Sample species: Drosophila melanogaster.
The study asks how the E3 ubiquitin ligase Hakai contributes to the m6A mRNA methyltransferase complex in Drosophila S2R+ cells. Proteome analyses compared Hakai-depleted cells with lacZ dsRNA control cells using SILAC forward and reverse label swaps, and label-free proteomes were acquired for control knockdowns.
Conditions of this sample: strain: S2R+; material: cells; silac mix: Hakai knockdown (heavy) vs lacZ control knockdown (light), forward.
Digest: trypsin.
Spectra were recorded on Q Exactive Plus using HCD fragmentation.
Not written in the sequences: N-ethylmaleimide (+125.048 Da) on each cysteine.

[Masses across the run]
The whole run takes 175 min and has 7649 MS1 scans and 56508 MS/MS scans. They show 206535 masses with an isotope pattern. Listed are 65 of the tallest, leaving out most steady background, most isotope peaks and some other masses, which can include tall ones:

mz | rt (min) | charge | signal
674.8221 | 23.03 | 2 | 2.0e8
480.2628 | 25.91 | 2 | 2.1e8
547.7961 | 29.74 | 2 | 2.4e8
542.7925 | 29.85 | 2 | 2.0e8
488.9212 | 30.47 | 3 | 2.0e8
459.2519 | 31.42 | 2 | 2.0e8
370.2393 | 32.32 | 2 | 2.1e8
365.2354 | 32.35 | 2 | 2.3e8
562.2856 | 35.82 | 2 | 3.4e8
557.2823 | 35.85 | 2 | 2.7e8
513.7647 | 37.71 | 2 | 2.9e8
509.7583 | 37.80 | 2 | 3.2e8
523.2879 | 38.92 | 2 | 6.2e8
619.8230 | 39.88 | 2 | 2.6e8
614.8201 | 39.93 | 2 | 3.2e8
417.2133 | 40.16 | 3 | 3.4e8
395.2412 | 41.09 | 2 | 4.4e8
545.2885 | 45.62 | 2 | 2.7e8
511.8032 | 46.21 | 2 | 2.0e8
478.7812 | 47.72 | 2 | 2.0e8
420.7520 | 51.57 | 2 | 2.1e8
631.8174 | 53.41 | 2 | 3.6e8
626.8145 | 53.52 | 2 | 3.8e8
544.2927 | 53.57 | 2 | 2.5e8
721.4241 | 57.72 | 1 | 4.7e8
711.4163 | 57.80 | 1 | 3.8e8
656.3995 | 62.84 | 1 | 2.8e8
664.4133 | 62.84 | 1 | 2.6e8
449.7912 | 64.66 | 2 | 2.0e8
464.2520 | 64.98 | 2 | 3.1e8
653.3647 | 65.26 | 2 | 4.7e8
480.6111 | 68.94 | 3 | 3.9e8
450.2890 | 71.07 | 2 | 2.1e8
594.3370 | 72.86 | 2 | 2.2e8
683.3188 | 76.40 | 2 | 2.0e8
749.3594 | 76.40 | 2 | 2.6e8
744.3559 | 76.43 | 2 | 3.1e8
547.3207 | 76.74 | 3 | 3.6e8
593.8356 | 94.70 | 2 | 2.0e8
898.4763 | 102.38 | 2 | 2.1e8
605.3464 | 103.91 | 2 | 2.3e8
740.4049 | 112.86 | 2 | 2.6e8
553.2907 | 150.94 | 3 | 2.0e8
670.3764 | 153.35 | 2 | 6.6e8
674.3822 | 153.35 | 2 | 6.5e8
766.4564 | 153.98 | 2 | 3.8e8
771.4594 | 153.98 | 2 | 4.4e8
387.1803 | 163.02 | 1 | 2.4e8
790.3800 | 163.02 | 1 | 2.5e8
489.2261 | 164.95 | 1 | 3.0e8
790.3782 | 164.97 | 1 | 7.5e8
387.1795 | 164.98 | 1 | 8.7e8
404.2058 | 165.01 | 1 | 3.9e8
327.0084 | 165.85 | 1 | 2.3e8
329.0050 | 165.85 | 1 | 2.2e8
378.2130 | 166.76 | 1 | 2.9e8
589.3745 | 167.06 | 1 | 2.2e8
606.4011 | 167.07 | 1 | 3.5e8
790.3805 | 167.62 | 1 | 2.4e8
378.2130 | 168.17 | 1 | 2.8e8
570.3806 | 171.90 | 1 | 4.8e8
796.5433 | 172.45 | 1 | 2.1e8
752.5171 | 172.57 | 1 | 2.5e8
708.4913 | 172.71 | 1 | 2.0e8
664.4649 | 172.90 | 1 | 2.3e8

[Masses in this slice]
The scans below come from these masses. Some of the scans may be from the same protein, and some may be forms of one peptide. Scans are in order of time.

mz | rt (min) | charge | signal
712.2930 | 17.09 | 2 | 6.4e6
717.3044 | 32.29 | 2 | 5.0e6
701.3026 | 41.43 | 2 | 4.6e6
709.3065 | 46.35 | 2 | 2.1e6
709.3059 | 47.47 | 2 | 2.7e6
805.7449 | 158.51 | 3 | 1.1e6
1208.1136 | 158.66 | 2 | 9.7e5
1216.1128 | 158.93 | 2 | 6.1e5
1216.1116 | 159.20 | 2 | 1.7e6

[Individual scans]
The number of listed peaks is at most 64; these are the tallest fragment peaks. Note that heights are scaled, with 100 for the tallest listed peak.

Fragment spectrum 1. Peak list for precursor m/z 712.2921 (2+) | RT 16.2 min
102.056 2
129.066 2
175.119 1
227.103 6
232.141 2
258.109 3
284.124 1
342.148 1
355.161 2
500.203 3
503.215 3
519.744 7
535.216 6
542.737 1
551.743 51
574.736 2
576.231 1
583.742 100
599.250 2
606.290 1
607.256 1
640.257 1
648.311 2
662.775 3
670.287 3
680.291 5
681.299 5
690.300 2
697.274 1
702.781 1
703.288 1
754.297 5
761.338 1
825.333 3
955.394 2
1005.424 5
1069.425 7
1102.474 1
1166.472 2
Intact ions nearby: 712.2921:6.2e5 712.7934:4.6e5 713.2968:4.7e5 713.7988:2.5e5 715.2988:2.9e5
Candidate: AGEPPM(+15.99)AGGGMGM(+31.99)GR
Match probability: 0.45
Competing matches: AGEPPM(+15.99)AGGGM(+31.99)GMGR, 0.45
Same sequence; the site is what is uncertain.
Protein: T-complex protein 1 subunit eta (CCT7, Q9VHL2)
Annotated peaks (first sequence): imm E = 102.056, b2 = 129.066, y1 = 175.119, EP internal = 227.103, y2 = 232.141, b3 = 258.109, GEP internal = 284.124, PPM(+15.99) internal = 342.148, b4 = 355.161, y11-CH4SO++ = 503.215, y11++ = 535.216, y12-CH4SO++ = 551.743, y12++ = 583.742, b6 = 599.250, b7-CH4SO = 606.290, y6 = 640.257, b7 = 670.287, prec-CH4SO++ = 680.291, y7 = 697.274, prec-H2O++ = 703.288, y8 = 754.297, y9 = 825.333, y11-CH4SO = 1005.424, y11 = 1069.425, y12-CH4SO = 1102.474, y12 = 1166.472

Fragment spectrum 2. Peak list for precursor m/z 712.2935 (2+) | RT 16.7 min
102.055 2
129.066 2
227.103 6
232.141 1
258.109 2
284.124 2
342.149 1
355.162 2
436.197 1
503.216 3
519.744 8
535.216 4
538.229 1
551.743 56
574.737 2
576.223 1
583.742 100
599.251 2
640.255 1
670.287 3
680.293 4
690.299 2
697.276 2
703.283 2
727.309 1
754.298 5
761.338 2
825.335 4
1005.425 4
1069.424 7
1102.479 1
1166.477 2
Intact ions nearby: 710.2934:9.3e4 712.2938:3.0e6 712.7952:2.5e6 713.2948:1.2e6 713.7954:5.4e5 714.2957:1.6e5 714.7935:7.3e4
Candidate: AGEPPM(+15.99)AGGGMGM(+31.99)GR
Match probability: 0.45
Competing matches: AGEPPM(+15.99)AGGGM(+31.99)GMGR, 0.40
Same sequence; the site is what is uncertain.
Protein: T-complex protein 1 subunit eta (CCT7, Q9VHL2)
Annotated peaks (first sequence): imm E = 102.055, b2 = 129.066, EP internal = 227.103, y2 = 232.141, b3 = 258.109, GEP internal = 284.124, PPM(+15.99) internal = 342.149, b4 = 355.162, y11-CH4SO++ = 503.216, y11++ = 535.216, y12-CH4SO++ = 551.743, y12++ = 583.742, b6 = 599.251, y6 = 640.255, b7 = 670.287, prec-CH4SO++ = 680.293, y7 = 697.276, prec-H2O++ = 703.283, b8 = 727.309, y8 = 754.298, y9 = 825.335, y11-CH4SO = 1005.425, y11 = 1069.424, y12-CH4SO = 1102.479, y12 = 1166.477

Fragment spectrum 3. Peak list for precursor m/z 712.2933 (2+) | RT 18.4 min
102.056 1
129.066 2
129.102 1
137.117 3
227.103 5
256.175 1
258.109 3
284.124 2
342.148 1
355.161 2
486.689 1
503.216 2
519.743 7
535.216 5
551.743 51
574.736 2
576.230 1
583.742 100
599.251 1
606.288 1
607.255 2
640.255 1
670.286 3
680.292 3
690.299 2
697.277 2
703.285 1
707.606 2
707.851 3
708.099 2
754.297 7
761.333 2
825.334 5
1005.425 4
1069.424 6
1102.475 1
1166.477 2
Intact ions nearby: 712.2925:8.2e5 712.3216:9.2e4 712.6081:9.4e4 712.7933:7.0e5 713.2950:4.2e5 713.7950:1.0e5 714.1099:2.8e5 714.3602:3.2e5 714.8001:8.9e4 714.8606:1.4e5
Candidate: AGEPPM(+15.99)AGGGMGM(+31.99)GR
Match probability: 0.45
Competing matches: AGEPPM(+15.99)AGGGM(+31.99)GMGR, 0.40
Same sequence; the site is what is uncertain.
Protein: T-complex protein 1 subunit eta (CCT7, Q9VHL2)
Annotated peaks (first sequence): imm E = 102.056, b2 = 129.066, EP internal = 227.103, b3 = 258.109, GEP internal = 284.124, PPM(+15.99) internal = 342.148, b4 = 355.161, y10++ = 486.689, y11-CH4SO++ = 503.216, y11++ = 535.216, y12-CH4SO++ = 551.743, y12++ = 583.742, b6 = 599.251, b7-CH4SO = 606.288, y6 = 640.255, b7 = 670.286, prec-CH4SO++ = 680.292, y7 = 697.277, prec-H2O++ = 703.285, y8 = 754.297, y9 = 825.334, y11-CH4SO = 1005.425, y11 = 1069.424, y12-CH4SO = 1102.475, y12 = 1166.477

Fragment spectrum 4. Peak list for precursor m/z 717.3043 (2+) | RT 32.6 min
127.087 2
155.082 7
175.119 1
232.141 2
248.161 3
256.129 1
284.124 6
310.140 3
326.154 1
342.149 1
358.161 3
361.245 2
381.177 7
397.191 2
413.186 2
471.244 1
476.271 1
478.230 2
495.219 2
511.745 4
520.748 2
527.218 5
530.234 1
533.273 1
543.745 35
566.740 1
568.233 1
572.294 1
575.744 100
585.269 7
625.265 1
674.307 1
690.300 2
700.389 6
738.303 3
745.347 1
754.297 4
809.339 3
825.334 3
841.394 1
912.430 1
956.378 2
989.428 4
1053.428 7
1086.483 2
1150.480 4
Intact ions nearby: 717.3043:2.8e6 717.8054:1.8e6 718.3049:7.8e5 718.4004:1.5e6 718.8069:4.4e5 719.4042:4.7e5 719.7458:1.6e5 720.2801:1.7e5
Candidate: (+42.01)-AGEPPMAGGGM(+15.99)GMGR
Match probability: 0.20
Competing matches: (+42.01)-AGEPPMAGGGMGM(+15.99)GR, 0.15
Same sequence; the site is what is uncertain.
Protein: T-complex protein 1 subunit eta (CCT7, Q9VHL2), if the peptide is right
Annotated peaks (first sequence): y1 = 175.119, y2 = 232.141, b6 = 625.265, y8-CH4SO = 674.307, y8 = 738.303, y9-CH4SO = 745.347, y9 = 809.339

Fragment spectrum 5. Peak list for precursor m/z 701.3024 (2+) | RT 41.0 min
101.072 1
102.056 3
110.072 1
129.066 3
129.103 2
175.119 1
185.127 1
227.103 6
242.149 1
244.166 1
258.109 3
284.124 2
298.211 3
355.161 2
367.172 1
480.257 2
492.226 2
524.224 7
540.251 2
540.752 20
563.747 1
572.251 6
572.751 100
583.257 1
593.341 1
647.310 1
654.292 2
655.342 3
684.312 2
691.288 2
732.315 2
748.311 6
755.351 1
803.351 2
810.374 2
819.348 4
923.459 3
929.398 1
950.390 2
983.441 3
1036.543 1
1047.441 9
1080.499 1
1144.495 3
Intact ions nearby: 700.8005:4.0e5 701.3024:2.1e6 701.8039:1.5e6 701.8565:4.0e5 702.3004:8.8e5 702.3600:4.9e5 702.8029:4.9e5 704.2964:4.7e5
Candidate: AGEPPMAGGGM(+15.99)GMGR(+10.01)
Match probability: 0.50
Competing matches: AGEPPMAGGGMGM(+15.99)GR(+10.01), 0.45
Same sequence; the site is what is uncertain.
Protein: T-complex protein 1 subunit eta (CCT7, Q9VHL2)
Annotated peaks (first sequence): a2 = 101.072, imm E = 102.056, b2 = 129.066, y1 = 185.127, EP internal = 227.103, y2 = 242.149, b3 = 258.109, GEP internal = 284.124, b4 = 355.161, y11-CH4SO++ = 492.226, y11++ = 524.224, y12-CH4SO++ = 540.752, y12++ = 572.751, b6 = 583.257, b7 = 654.292, y8-CH4SO = 684.312, y7 = 691.288, y8 = 748.311, y9-CH4SO = 755.351, y9 = 819.348, y10 = 950.390, y11-CH4SO = 983.441, y11 = 1047.441, y12-CH4SO = 1080.499, y12 = 1144.495

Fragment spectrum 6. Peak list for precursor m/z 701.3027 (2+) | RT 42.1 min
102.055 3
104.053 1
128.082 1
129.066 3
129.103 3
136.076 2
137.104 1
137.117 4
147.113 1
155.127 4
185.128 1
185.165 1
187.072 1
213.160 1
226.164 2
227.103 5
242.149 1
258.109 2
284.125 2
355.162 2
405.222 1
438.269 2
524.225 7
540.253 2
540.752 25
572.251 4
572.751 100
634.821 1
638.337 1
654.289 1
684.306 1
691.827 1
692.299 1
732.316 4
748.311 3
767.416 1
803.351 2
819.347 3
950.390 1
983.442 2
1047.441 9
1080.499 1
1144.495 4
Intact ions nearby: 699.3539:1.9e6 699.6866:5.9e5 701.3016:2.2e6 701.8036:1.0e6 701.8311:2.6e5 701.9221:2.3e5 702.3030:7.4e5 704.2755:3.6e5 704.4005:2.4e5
Candidate: AGEPPMAGGGM(+15.99)GMGR(+10.01)
Match probability: 0.45
Competing matches: AGEPPMAGGGMGM(+15.99)GR(+10.01), 0.40; AGEPPM(+15.99)AGGGMGMGR(+10.01), 0.10
Same sequence; the site is what is uncertain.
Protein: T-complex protein 1 subunit eta (CCT7, Q9VHL2)
Annotated peaks (first sequence): imm E = 102.055, imm M = 104.053, b2 = 129.066, y1 = 185.128, GE internal = 187.072, EP internal = 227.103, y2 = 242.149, b3 = 258.109, GEP internal = 284.125, b4 = 355.162, y11++ = 524.225, y12-CH4SO++ = 540.752, y12++ = 572.751, b7 = 654.289, prec-H2O++ = 692.299, y8 = 748.311, y9 = 819.347, y10 = 950.390, y11-CH4SO = 983.442, y11 = 1047.441, y12-CH4SO = 1080.499, y12 = 1144.495

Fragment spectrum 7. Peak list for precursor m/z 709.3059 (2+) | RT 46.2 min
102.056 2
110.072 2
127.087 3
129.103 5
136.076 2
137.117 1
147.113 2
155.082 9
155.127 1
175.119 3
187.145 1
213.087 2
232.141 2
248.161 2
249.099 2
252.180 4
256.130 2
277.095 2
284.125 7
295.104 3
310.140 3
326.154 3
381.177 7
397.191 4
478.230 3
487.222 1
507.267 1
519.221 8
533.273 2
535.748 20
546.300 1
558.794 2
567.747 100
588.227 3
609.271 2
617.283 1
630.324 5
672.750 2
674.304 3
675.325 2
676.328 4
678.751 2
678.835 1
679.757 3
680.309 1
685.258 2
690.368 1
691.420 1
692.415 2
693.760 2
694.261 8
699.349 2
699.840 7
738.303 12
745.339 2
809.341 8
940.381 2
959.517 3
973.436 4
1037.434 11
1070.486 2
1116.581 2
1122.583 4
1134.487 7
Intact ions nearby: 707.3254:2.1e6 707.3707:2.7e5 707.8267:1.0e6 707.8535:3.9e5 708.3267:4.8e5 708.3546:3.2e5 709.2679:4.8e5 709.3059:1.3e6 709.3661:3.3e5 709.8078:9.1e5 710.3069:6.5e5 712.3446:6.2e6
Candidate: (+26.02)-AGEPPMAGGGM(+15.99)GMGR
Match probability: 0.45
Competing matches: (+26.02)-AGEPPMAGGGMGM(+15.99)GR, 0.45
Same sequence; the site is what is uncertain.
Protein: T-complex protein 1 subunit eta (CCT7, Q9VHL2)
Annotated peaks (first sequence): imm E = 102.056, a2 = 127.087, b2 = 155.082, y1 = 175.119, y2 = 232.141, a3 = 256.130, b3 = 284.125, PPM internal = 326.154, b4 = 381.177, PPMA internal = 397.191, b5 = 478.230, y11-CH4SO++ = 487.222, y11++ = 519.221, y12-CH4SO++ = 535.748, y12++ = 567.747, b6 = 609.271, y7-CH4SO = 617.283, y8-CH4SO = 674.304, b7 = 680.309, y8 = 738.303, y9-CH4SO = 745.339, y9 = 809.341, y10 = 940.381, y11-CH4SO = 973.436, y11 = 1037.434, y12-CH4SO = 1070.486, y12 = 1134.487

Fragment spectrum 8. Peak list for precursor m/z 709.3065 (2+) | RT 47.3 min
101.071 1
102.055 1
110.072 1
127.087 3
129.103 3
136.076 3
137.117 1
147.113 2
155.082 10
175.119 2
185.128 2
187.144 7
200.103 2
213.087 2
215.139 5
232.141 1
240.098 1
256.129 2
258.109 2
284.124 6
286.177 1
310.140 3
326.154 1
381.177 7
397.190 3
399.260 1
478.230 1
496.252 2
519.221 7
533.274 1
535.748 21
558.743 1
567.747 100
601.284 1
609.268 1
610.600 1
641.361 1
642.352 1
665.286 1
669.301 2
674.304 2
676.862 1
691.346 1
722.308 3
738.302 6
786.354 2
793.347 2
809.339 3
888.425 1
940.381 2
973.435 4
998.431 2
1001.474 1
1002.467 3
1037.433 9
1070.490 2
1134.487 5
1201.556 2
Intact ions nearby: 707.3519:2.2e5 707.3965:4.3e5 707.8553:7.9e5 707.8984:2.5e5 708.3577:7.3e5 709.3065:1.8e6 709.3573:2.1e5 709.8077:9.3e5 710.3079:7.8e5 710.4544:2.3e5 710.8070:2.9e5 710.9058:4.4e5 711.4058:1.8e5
Candidate: (+26.02)-AGEPPM(+15.99)AGGGMGMGR
Match probability: 0.35
Competing matches: (+26.02)-AGEPPMAGGGM(+15.99)GMGR, 0.25; (+26.02)-AGEPPMAGGGMGM(+15.99)GR, 0.25
Same sequence; the site is what is uncertain.
Protein: T-complex protein 1 subunit eta (CCT7, Q9VHL2)
Annotated peaks (first sequence): imm E = 102.055, a2 = 127.087, b2 = 155.082, y1 = 175.119, y2 = 232.141, a3 = 256.129, b3 = 284.124, b4 = 381.177, b5 = 478.230, y11++ = 519.221, y12-CH4SO++ = 535.748, y12++ = 567.747, y7 = 665.286, y8 = 722.308, y9 = 793.347, y10 = 940.381, y11-CH4SO = 973.435, y11 = 1037.433, y12-CH4SO = 1070.490, y12 = 1134.487

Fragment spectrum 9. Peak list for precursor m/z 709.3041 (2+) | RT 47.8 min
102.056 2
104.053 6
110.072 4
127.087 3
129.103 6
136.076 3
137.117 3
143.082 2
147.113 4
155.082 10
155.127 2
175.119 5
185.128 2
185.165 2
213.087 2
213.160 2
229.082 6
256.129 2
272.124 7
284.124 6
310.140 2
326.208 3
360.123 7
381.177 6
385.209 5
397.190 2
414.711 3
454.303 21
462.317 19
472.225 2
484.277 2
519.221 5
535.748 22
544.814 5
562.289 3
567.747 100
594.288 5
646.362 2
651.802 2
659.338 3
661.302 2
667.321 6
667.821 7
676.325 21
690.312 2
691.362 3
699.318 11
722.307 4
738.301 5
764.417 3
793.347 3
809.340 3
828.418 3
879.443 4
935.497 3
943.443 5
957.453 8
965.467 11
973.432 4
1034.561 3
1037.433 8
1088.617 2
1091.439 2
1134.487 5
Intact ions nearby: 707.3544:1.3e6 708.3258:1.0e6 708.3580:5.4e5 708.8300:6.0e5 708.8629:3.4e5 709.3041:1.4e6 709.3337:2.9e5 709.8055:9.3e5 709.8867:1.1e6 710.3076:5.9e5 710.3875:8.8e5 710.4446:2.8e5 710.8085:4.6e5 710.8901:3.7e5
Candidate: (+26.02)-AGEPPM(+15.99)AGGGMGMGR
Match probability: 0.20
Competing matches: (+26.02)-AGEPPMAGGGM(+15.99)GMGR, 0.10; (+26.02)-AGEPPMAGGGMGM(+15.99)GR, 0.10
Same sequence; the site is what is uncertain.
Protein: T-complex protein 1 subunit eta (CCT7, Q9VHL2), if the peptide is right
Annotated peaks (first sequence): imm E = 102.056, imm M = 104.053, a2 = 127.087, b2 = 155.082, y1 = 175.119, a3 = 256.129, b3 = 284.124, b4 = 381.177, y11++ = 519.221, y12-CH4SO++ = 535.748, y12++ = 567.747, y8 = 722.307, y9 = 793.347, y11-CH4SO = 973.432, y11 = 1037.433, y12 = 1134.487

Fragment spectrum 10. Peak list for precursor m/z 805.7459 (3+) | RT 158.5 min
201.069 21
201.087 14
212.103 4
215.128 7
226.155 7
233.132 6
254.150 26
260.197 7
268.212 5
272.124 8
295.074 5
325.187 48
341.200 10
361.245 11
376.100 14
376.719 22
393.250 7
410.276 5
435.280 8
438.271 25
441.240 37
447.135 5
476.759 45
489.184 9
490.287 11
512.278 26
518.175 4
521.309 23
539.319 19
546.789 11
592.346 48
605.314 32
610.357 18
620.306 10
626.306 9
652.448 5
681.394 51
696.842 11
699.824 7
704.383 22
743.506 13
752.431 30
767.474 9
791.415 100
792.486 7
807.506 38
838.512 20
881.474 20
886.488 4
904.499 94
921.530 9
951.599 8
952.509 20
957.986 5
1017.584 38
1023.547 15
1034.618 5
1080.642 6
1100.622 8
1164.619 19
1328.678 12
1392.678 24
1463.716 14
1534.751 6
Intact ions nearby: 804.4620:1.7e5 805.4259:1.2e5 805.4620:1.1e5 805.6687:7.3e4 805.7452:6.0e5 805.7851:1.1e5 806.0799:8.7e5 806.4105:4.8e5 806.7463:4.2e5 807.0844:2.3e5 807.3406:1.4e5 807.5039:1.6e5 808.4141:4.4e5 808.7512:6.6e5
Candidate: (+26.02)-INALTAAAEAACM(+15.99)ILSVDETIK
Match probability: 0.80
Protein: T-complex protein 1 subunit eta (CCT7, Q9VHL2), if the peptide is right
Annotated peaks: AE internal = 201.087, a2 = 226.155, b2 = 254.150, y2 = 260.197, AAE internal = 272.124, b3 = 325.187, y3 = 361.245, CM(+15.99) internal = 376.100, a4 = 410.276, b4 = 438.271, ACM(+15.99) internal = 447.135, CM(+15.99)I internal = 489.184, y4 = 490.287, AACM(+15.99) internal = 518.175, b5-H2O = 521.309, b5 = 539.319, b6-H2O = 592.346, y5 = 605.314, b6 = 610.357, b7 = 681.394, y11++ = 696.842, y6 = 704.383, b8 = 752.431, y7 = 791.415, b9 = 881.474, y8-H2O = 886.488, y8 = 904.499, b10 = 952.509, y9 = 1017.584, b11 = 1023.547, y10-CH4SO = 1100.622, y10 = 1164.619, y11-CH4SO = 1328.678, y11 = 1392.678, y12 = 1463.716, y13 = 1534.751

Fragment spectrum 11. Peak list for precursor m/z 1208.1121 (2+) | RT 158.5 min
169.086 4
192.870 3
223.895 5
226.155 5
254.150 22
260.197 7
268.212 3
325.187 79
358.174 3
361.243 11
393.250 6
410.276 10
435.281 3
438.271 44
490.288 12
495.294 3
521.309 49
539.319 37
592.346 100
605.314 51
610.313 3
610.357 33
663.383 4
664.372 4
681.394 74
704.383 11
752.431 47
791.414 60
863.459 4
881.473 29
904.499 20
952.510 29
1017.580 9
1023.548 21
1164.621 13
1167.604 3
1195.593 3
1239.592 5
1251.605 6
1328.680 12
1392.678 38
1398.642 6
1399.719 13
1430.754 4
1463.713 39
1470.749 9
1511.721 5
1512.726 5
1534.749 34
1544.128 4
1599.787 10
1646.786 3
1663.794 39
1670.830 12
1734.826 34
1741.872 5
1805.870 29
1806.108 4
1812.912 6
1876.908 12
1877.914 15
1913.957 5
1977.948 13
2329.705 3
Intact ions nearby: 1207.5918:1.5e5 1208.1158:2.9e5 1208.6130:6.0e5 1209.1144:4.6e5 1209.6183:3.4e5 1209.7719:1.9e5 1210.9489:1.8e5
Candidate: (+26.02)-INALTAAAEAACM(+15.99)ILSVDETIK
Match probability: 0.90
Protein: T-complex protein 1 subunit eta (CCT7, Q9VHL2)
Annotated peaks: a2 = 226.155, b2 = 254.150, y2 = 260.197, b3 = 325.187, y3 = 361.243, a4 = 410.276, b4 = 438.271, y4 = 490.288, b5-H2O = 521.309, b5 = 539.319, b6-H2O = 592.346, y5 = 605.314, b6 = 610.357, b7-H2O = 663.383, b7-NH3 = 664.372, b7 = 681.394, y6 = 704.383, b8 = 752.431, y7 = 791.414, b9-H2O = 863.459, b9 = 881.473, y8 = 904.499, b10 = 952.510, y9 = 1017.580, b11 = 1023.548, y10 = 1164.621, b12 = 1251.605, y11-CH4SO = 1328.680, y11 = 1392.678, b13 = 1398.642, y12-CH4SO = 1399.719, y12 = 1463.713, y13-CH4SO = 1470.749, b14 = 1511.721, b14 iso1 = 1512.726, y13 = 1534.749, y14-CH4SO = 1599.787, y14 = 1663.794, y15-CH4SO = 1670.830, y15 = 1734.826, y16-CH4SO = 1741.872, y16 = 1805.870, y17-CH4SO = 1812.912, y17 = 1876.908, y17 iso1 = 1877.914, y18-CH4SO = 1913.957, y18 = 1977.948

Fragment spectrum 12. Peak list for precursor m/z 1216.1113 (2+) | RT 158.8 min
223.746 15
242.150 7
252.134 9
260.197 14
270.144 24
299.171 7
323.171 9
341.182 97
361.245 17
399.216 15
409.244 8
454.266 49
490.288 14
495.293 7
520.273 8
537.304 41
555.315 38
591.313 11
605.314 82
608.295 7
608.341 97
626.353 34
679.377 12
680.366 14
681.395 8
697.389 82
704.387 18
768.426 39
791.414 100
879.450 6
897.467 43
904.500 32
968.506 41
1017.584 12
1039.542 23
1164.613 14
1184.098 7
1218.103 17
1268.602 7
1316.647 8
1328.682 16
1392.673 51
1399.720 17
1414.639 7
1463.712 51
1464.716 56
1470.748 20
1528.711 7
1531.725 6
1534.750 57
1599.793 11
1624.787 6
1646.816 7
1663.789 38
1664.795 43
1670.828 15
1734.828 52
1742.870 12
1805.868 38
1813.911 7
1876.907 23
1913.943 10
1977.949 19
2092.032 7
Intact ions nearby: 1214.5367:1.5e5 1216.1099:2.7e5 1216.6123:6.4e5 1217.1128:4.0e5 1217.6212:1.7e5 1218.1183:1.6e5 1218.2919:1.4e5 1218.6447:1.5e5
Compared with scan 11, the neutral mass is about 16.00 Da heavier. Shared peaks include that scan's y11, y12, y13, y14, y15, y16, y17 and y18. Moved by the same mass: that scan's b2 to 270.144, b3 to 341.182, b4 to 454.266, b5 to 555.315, b6 to 626.353.
Candidate: (+42.01)-INALTAAAEAACM(+15.99)ILSVDETIK
Match probability: 0.85
Protein: T-complex protein 1 subunit eta (CCT7, Q9VHL2)
Annotated peaks: a2 = 242.150, b2-H2O = 252.134, y2 = 260.197, b2 = 270.144, NAL internal = 299.171, b3-H2O = 323.171, b3 = 341.182, y3 = 361.245, b4 = 454.266, y4 = 490.288, b5-H2O = 537.304, b5 = 555.315, y5 = 605.314, b6-H2O = 608.341, b6 = 626.353, b7-H2O = 679.377, b7-NH3 = 680.366, b7 = 697.389, y6 = 704.387, b8 = 768.426, y7 = 791.414, b9-H2O = 879.450, b9 = 897.467, y8 = 904.500, b10 = 968.506, y9 = 1017.584, b11 = 1039.542, y10 = 1164.613, y11-CH4SO = 1328.682, y11 = 1392.673, y12-CH4SO = 1399.720, b13 = 1414.639, y12 = 1463.712, y12 iso1 = 1464.716, y13-CH4SO = 1470.748, y13 = 1534.750, y14-CH4SO = 1599.793, y14 = 1663.789, y14 iso1 = 1664.795, y15-CH4SO = 1670.828, y15 = 1734.828, y16 = 1805.868, y17 = 1876.907, y18-CH4SO = 1913.943, y18 = 1977.949

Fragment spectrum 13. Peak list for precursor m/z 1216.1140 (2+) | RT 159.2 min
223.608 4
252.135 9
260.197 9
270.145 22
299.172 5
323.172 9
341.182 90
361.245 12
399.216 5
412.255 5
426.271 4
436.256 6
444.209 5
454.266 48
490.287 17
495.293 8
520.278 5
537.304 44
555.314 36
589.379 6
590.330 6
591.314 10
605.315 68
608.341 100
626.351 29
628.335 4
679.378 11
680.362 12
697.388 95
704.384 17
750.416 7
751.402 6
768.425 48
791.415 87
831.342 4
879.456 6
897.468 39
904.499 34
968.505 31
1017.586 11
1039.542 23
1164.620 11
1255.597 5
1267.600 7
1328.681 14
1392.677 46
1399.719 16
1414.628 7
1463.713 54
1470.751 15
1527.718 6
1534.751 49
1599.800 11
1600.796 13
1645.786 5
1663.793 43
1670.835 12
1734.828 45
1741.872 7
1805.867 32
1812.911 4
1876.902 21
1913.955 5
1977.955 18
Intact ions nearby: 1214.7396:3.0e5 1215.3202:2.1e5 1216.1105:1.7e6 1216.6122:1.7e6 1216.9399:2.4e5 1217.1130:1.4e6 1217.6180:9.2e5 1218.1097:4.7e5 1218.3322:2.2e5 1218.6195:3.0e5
Same precursor as scan 12 and at about the same time. Shared peaks include scan 12's y11, y12, y13, y14, y15, y16, y17 and y18.
Candidate: (+42.01)-INALTAAAEAACM(+15.99)ILSVDETIK
Match probability: 0.85
Protein: T-complex protein 1 subunit eta (CCT7, Q9VHL2)
Annotated peaks: b2-H2O = 252.135, y2 = 260.197, b2 = 270.145, NAL internal = 299.172, b3-H2O = 323.172, b3 = 341.182, y3 = 361.245, a4 = 426.271, b4-H2O = 436.256, b4 = 454.266, y4 = 490.287, b5-H2O = 537.304, b5 = 555.314, y5 = 605.315, b6-H2O = 608.341, b6 = 626.351, b7-H2O = 679.378, b7-NH3 = 680.362, b7 = 697.388, y6 = 704.384, b8-H2O = 750.416, b8-NH3 = 751.402, b8 = 768.425, y7 = 791.415, b9-H2O = 879.456, b9 = 897.468, y8 = 904.499, b10 = 968.505, y9 = 1017.586, b11 = 1039.542, y10 = 1164.620, b12 = 1267.600, y11-CH4SO = 1328.681, y11 = 1392.677, y12-CH4SO = 1399.719, b13 = 1414.628, y12 = 1463.713, y13-CH4SO = 1470.751, b14 = 1527.718, y13 = 1534.751, y14-CH4SO = 1599.800, y14-CH4SO iso1 = 1600.796, y14-H2O = 1645.786, y14 = 1663.793, y15-CH4SO = 1670.835, y15 = 1734.828, y16-CH4SO = 1741.872, y16 = 1805.867, y17-CH4SO = 1812.911, y17 = 1876.902, y18-CH4SO = 1913.955, y18 = 1977.955

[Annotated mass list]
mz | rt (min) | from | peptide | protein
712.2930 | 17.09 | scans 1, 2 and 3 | AGEPPM(+15.99)AGGGMGM(+31.99)GR (site uncertain) | CCT7
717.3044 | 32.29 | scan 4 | (+42.01)-AGEPPMAGGGM(+15.99)GMGR (only a guess) | CCT7, if the peptide is right
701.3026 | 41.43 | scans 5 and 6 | AGEPPMAGGGM(+15.99)GMGR(+10.01) (site uncertain) | CCT7
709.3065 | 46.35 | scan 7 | (+26.02)-AGEPPMAGGGM(+15.99)GMGR (site uncertain) | CCT7
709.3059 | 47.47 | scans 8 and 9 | (+26.02)-AGEPPM(+15.99)AGGGMGMGR (site uncertain) | CCT7
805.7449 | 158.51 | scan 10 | (+26.02)-INALTAAAEAACM(+15.99)ILSVDETIK (uncertain) | CCT7, if the peptide is right
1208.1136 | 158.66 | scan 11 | (+26.02)-INALTAAAEAACM(+15.99)ILSVDETIK | CCT7
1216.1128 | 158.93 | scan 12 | (+42.01)-INALTAAAEAACM(+15.99)ILSVDETIK | CCT7
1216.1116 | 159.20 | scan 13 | (+42.01)-INALTAAAEAACM(+15.99)ILSVDETIK | CCT7

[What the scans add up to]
- Scans 1, 2, 3, 5, 6, 7, 8, 11, 12 and 13: 2 peptides of T-complex protein 1 subunit eta (CCT7, Q9VHL2). These scans cover residues 499-520 and 524-538 of its 544 residues. Scans 4, 9 and 10 may belong here too.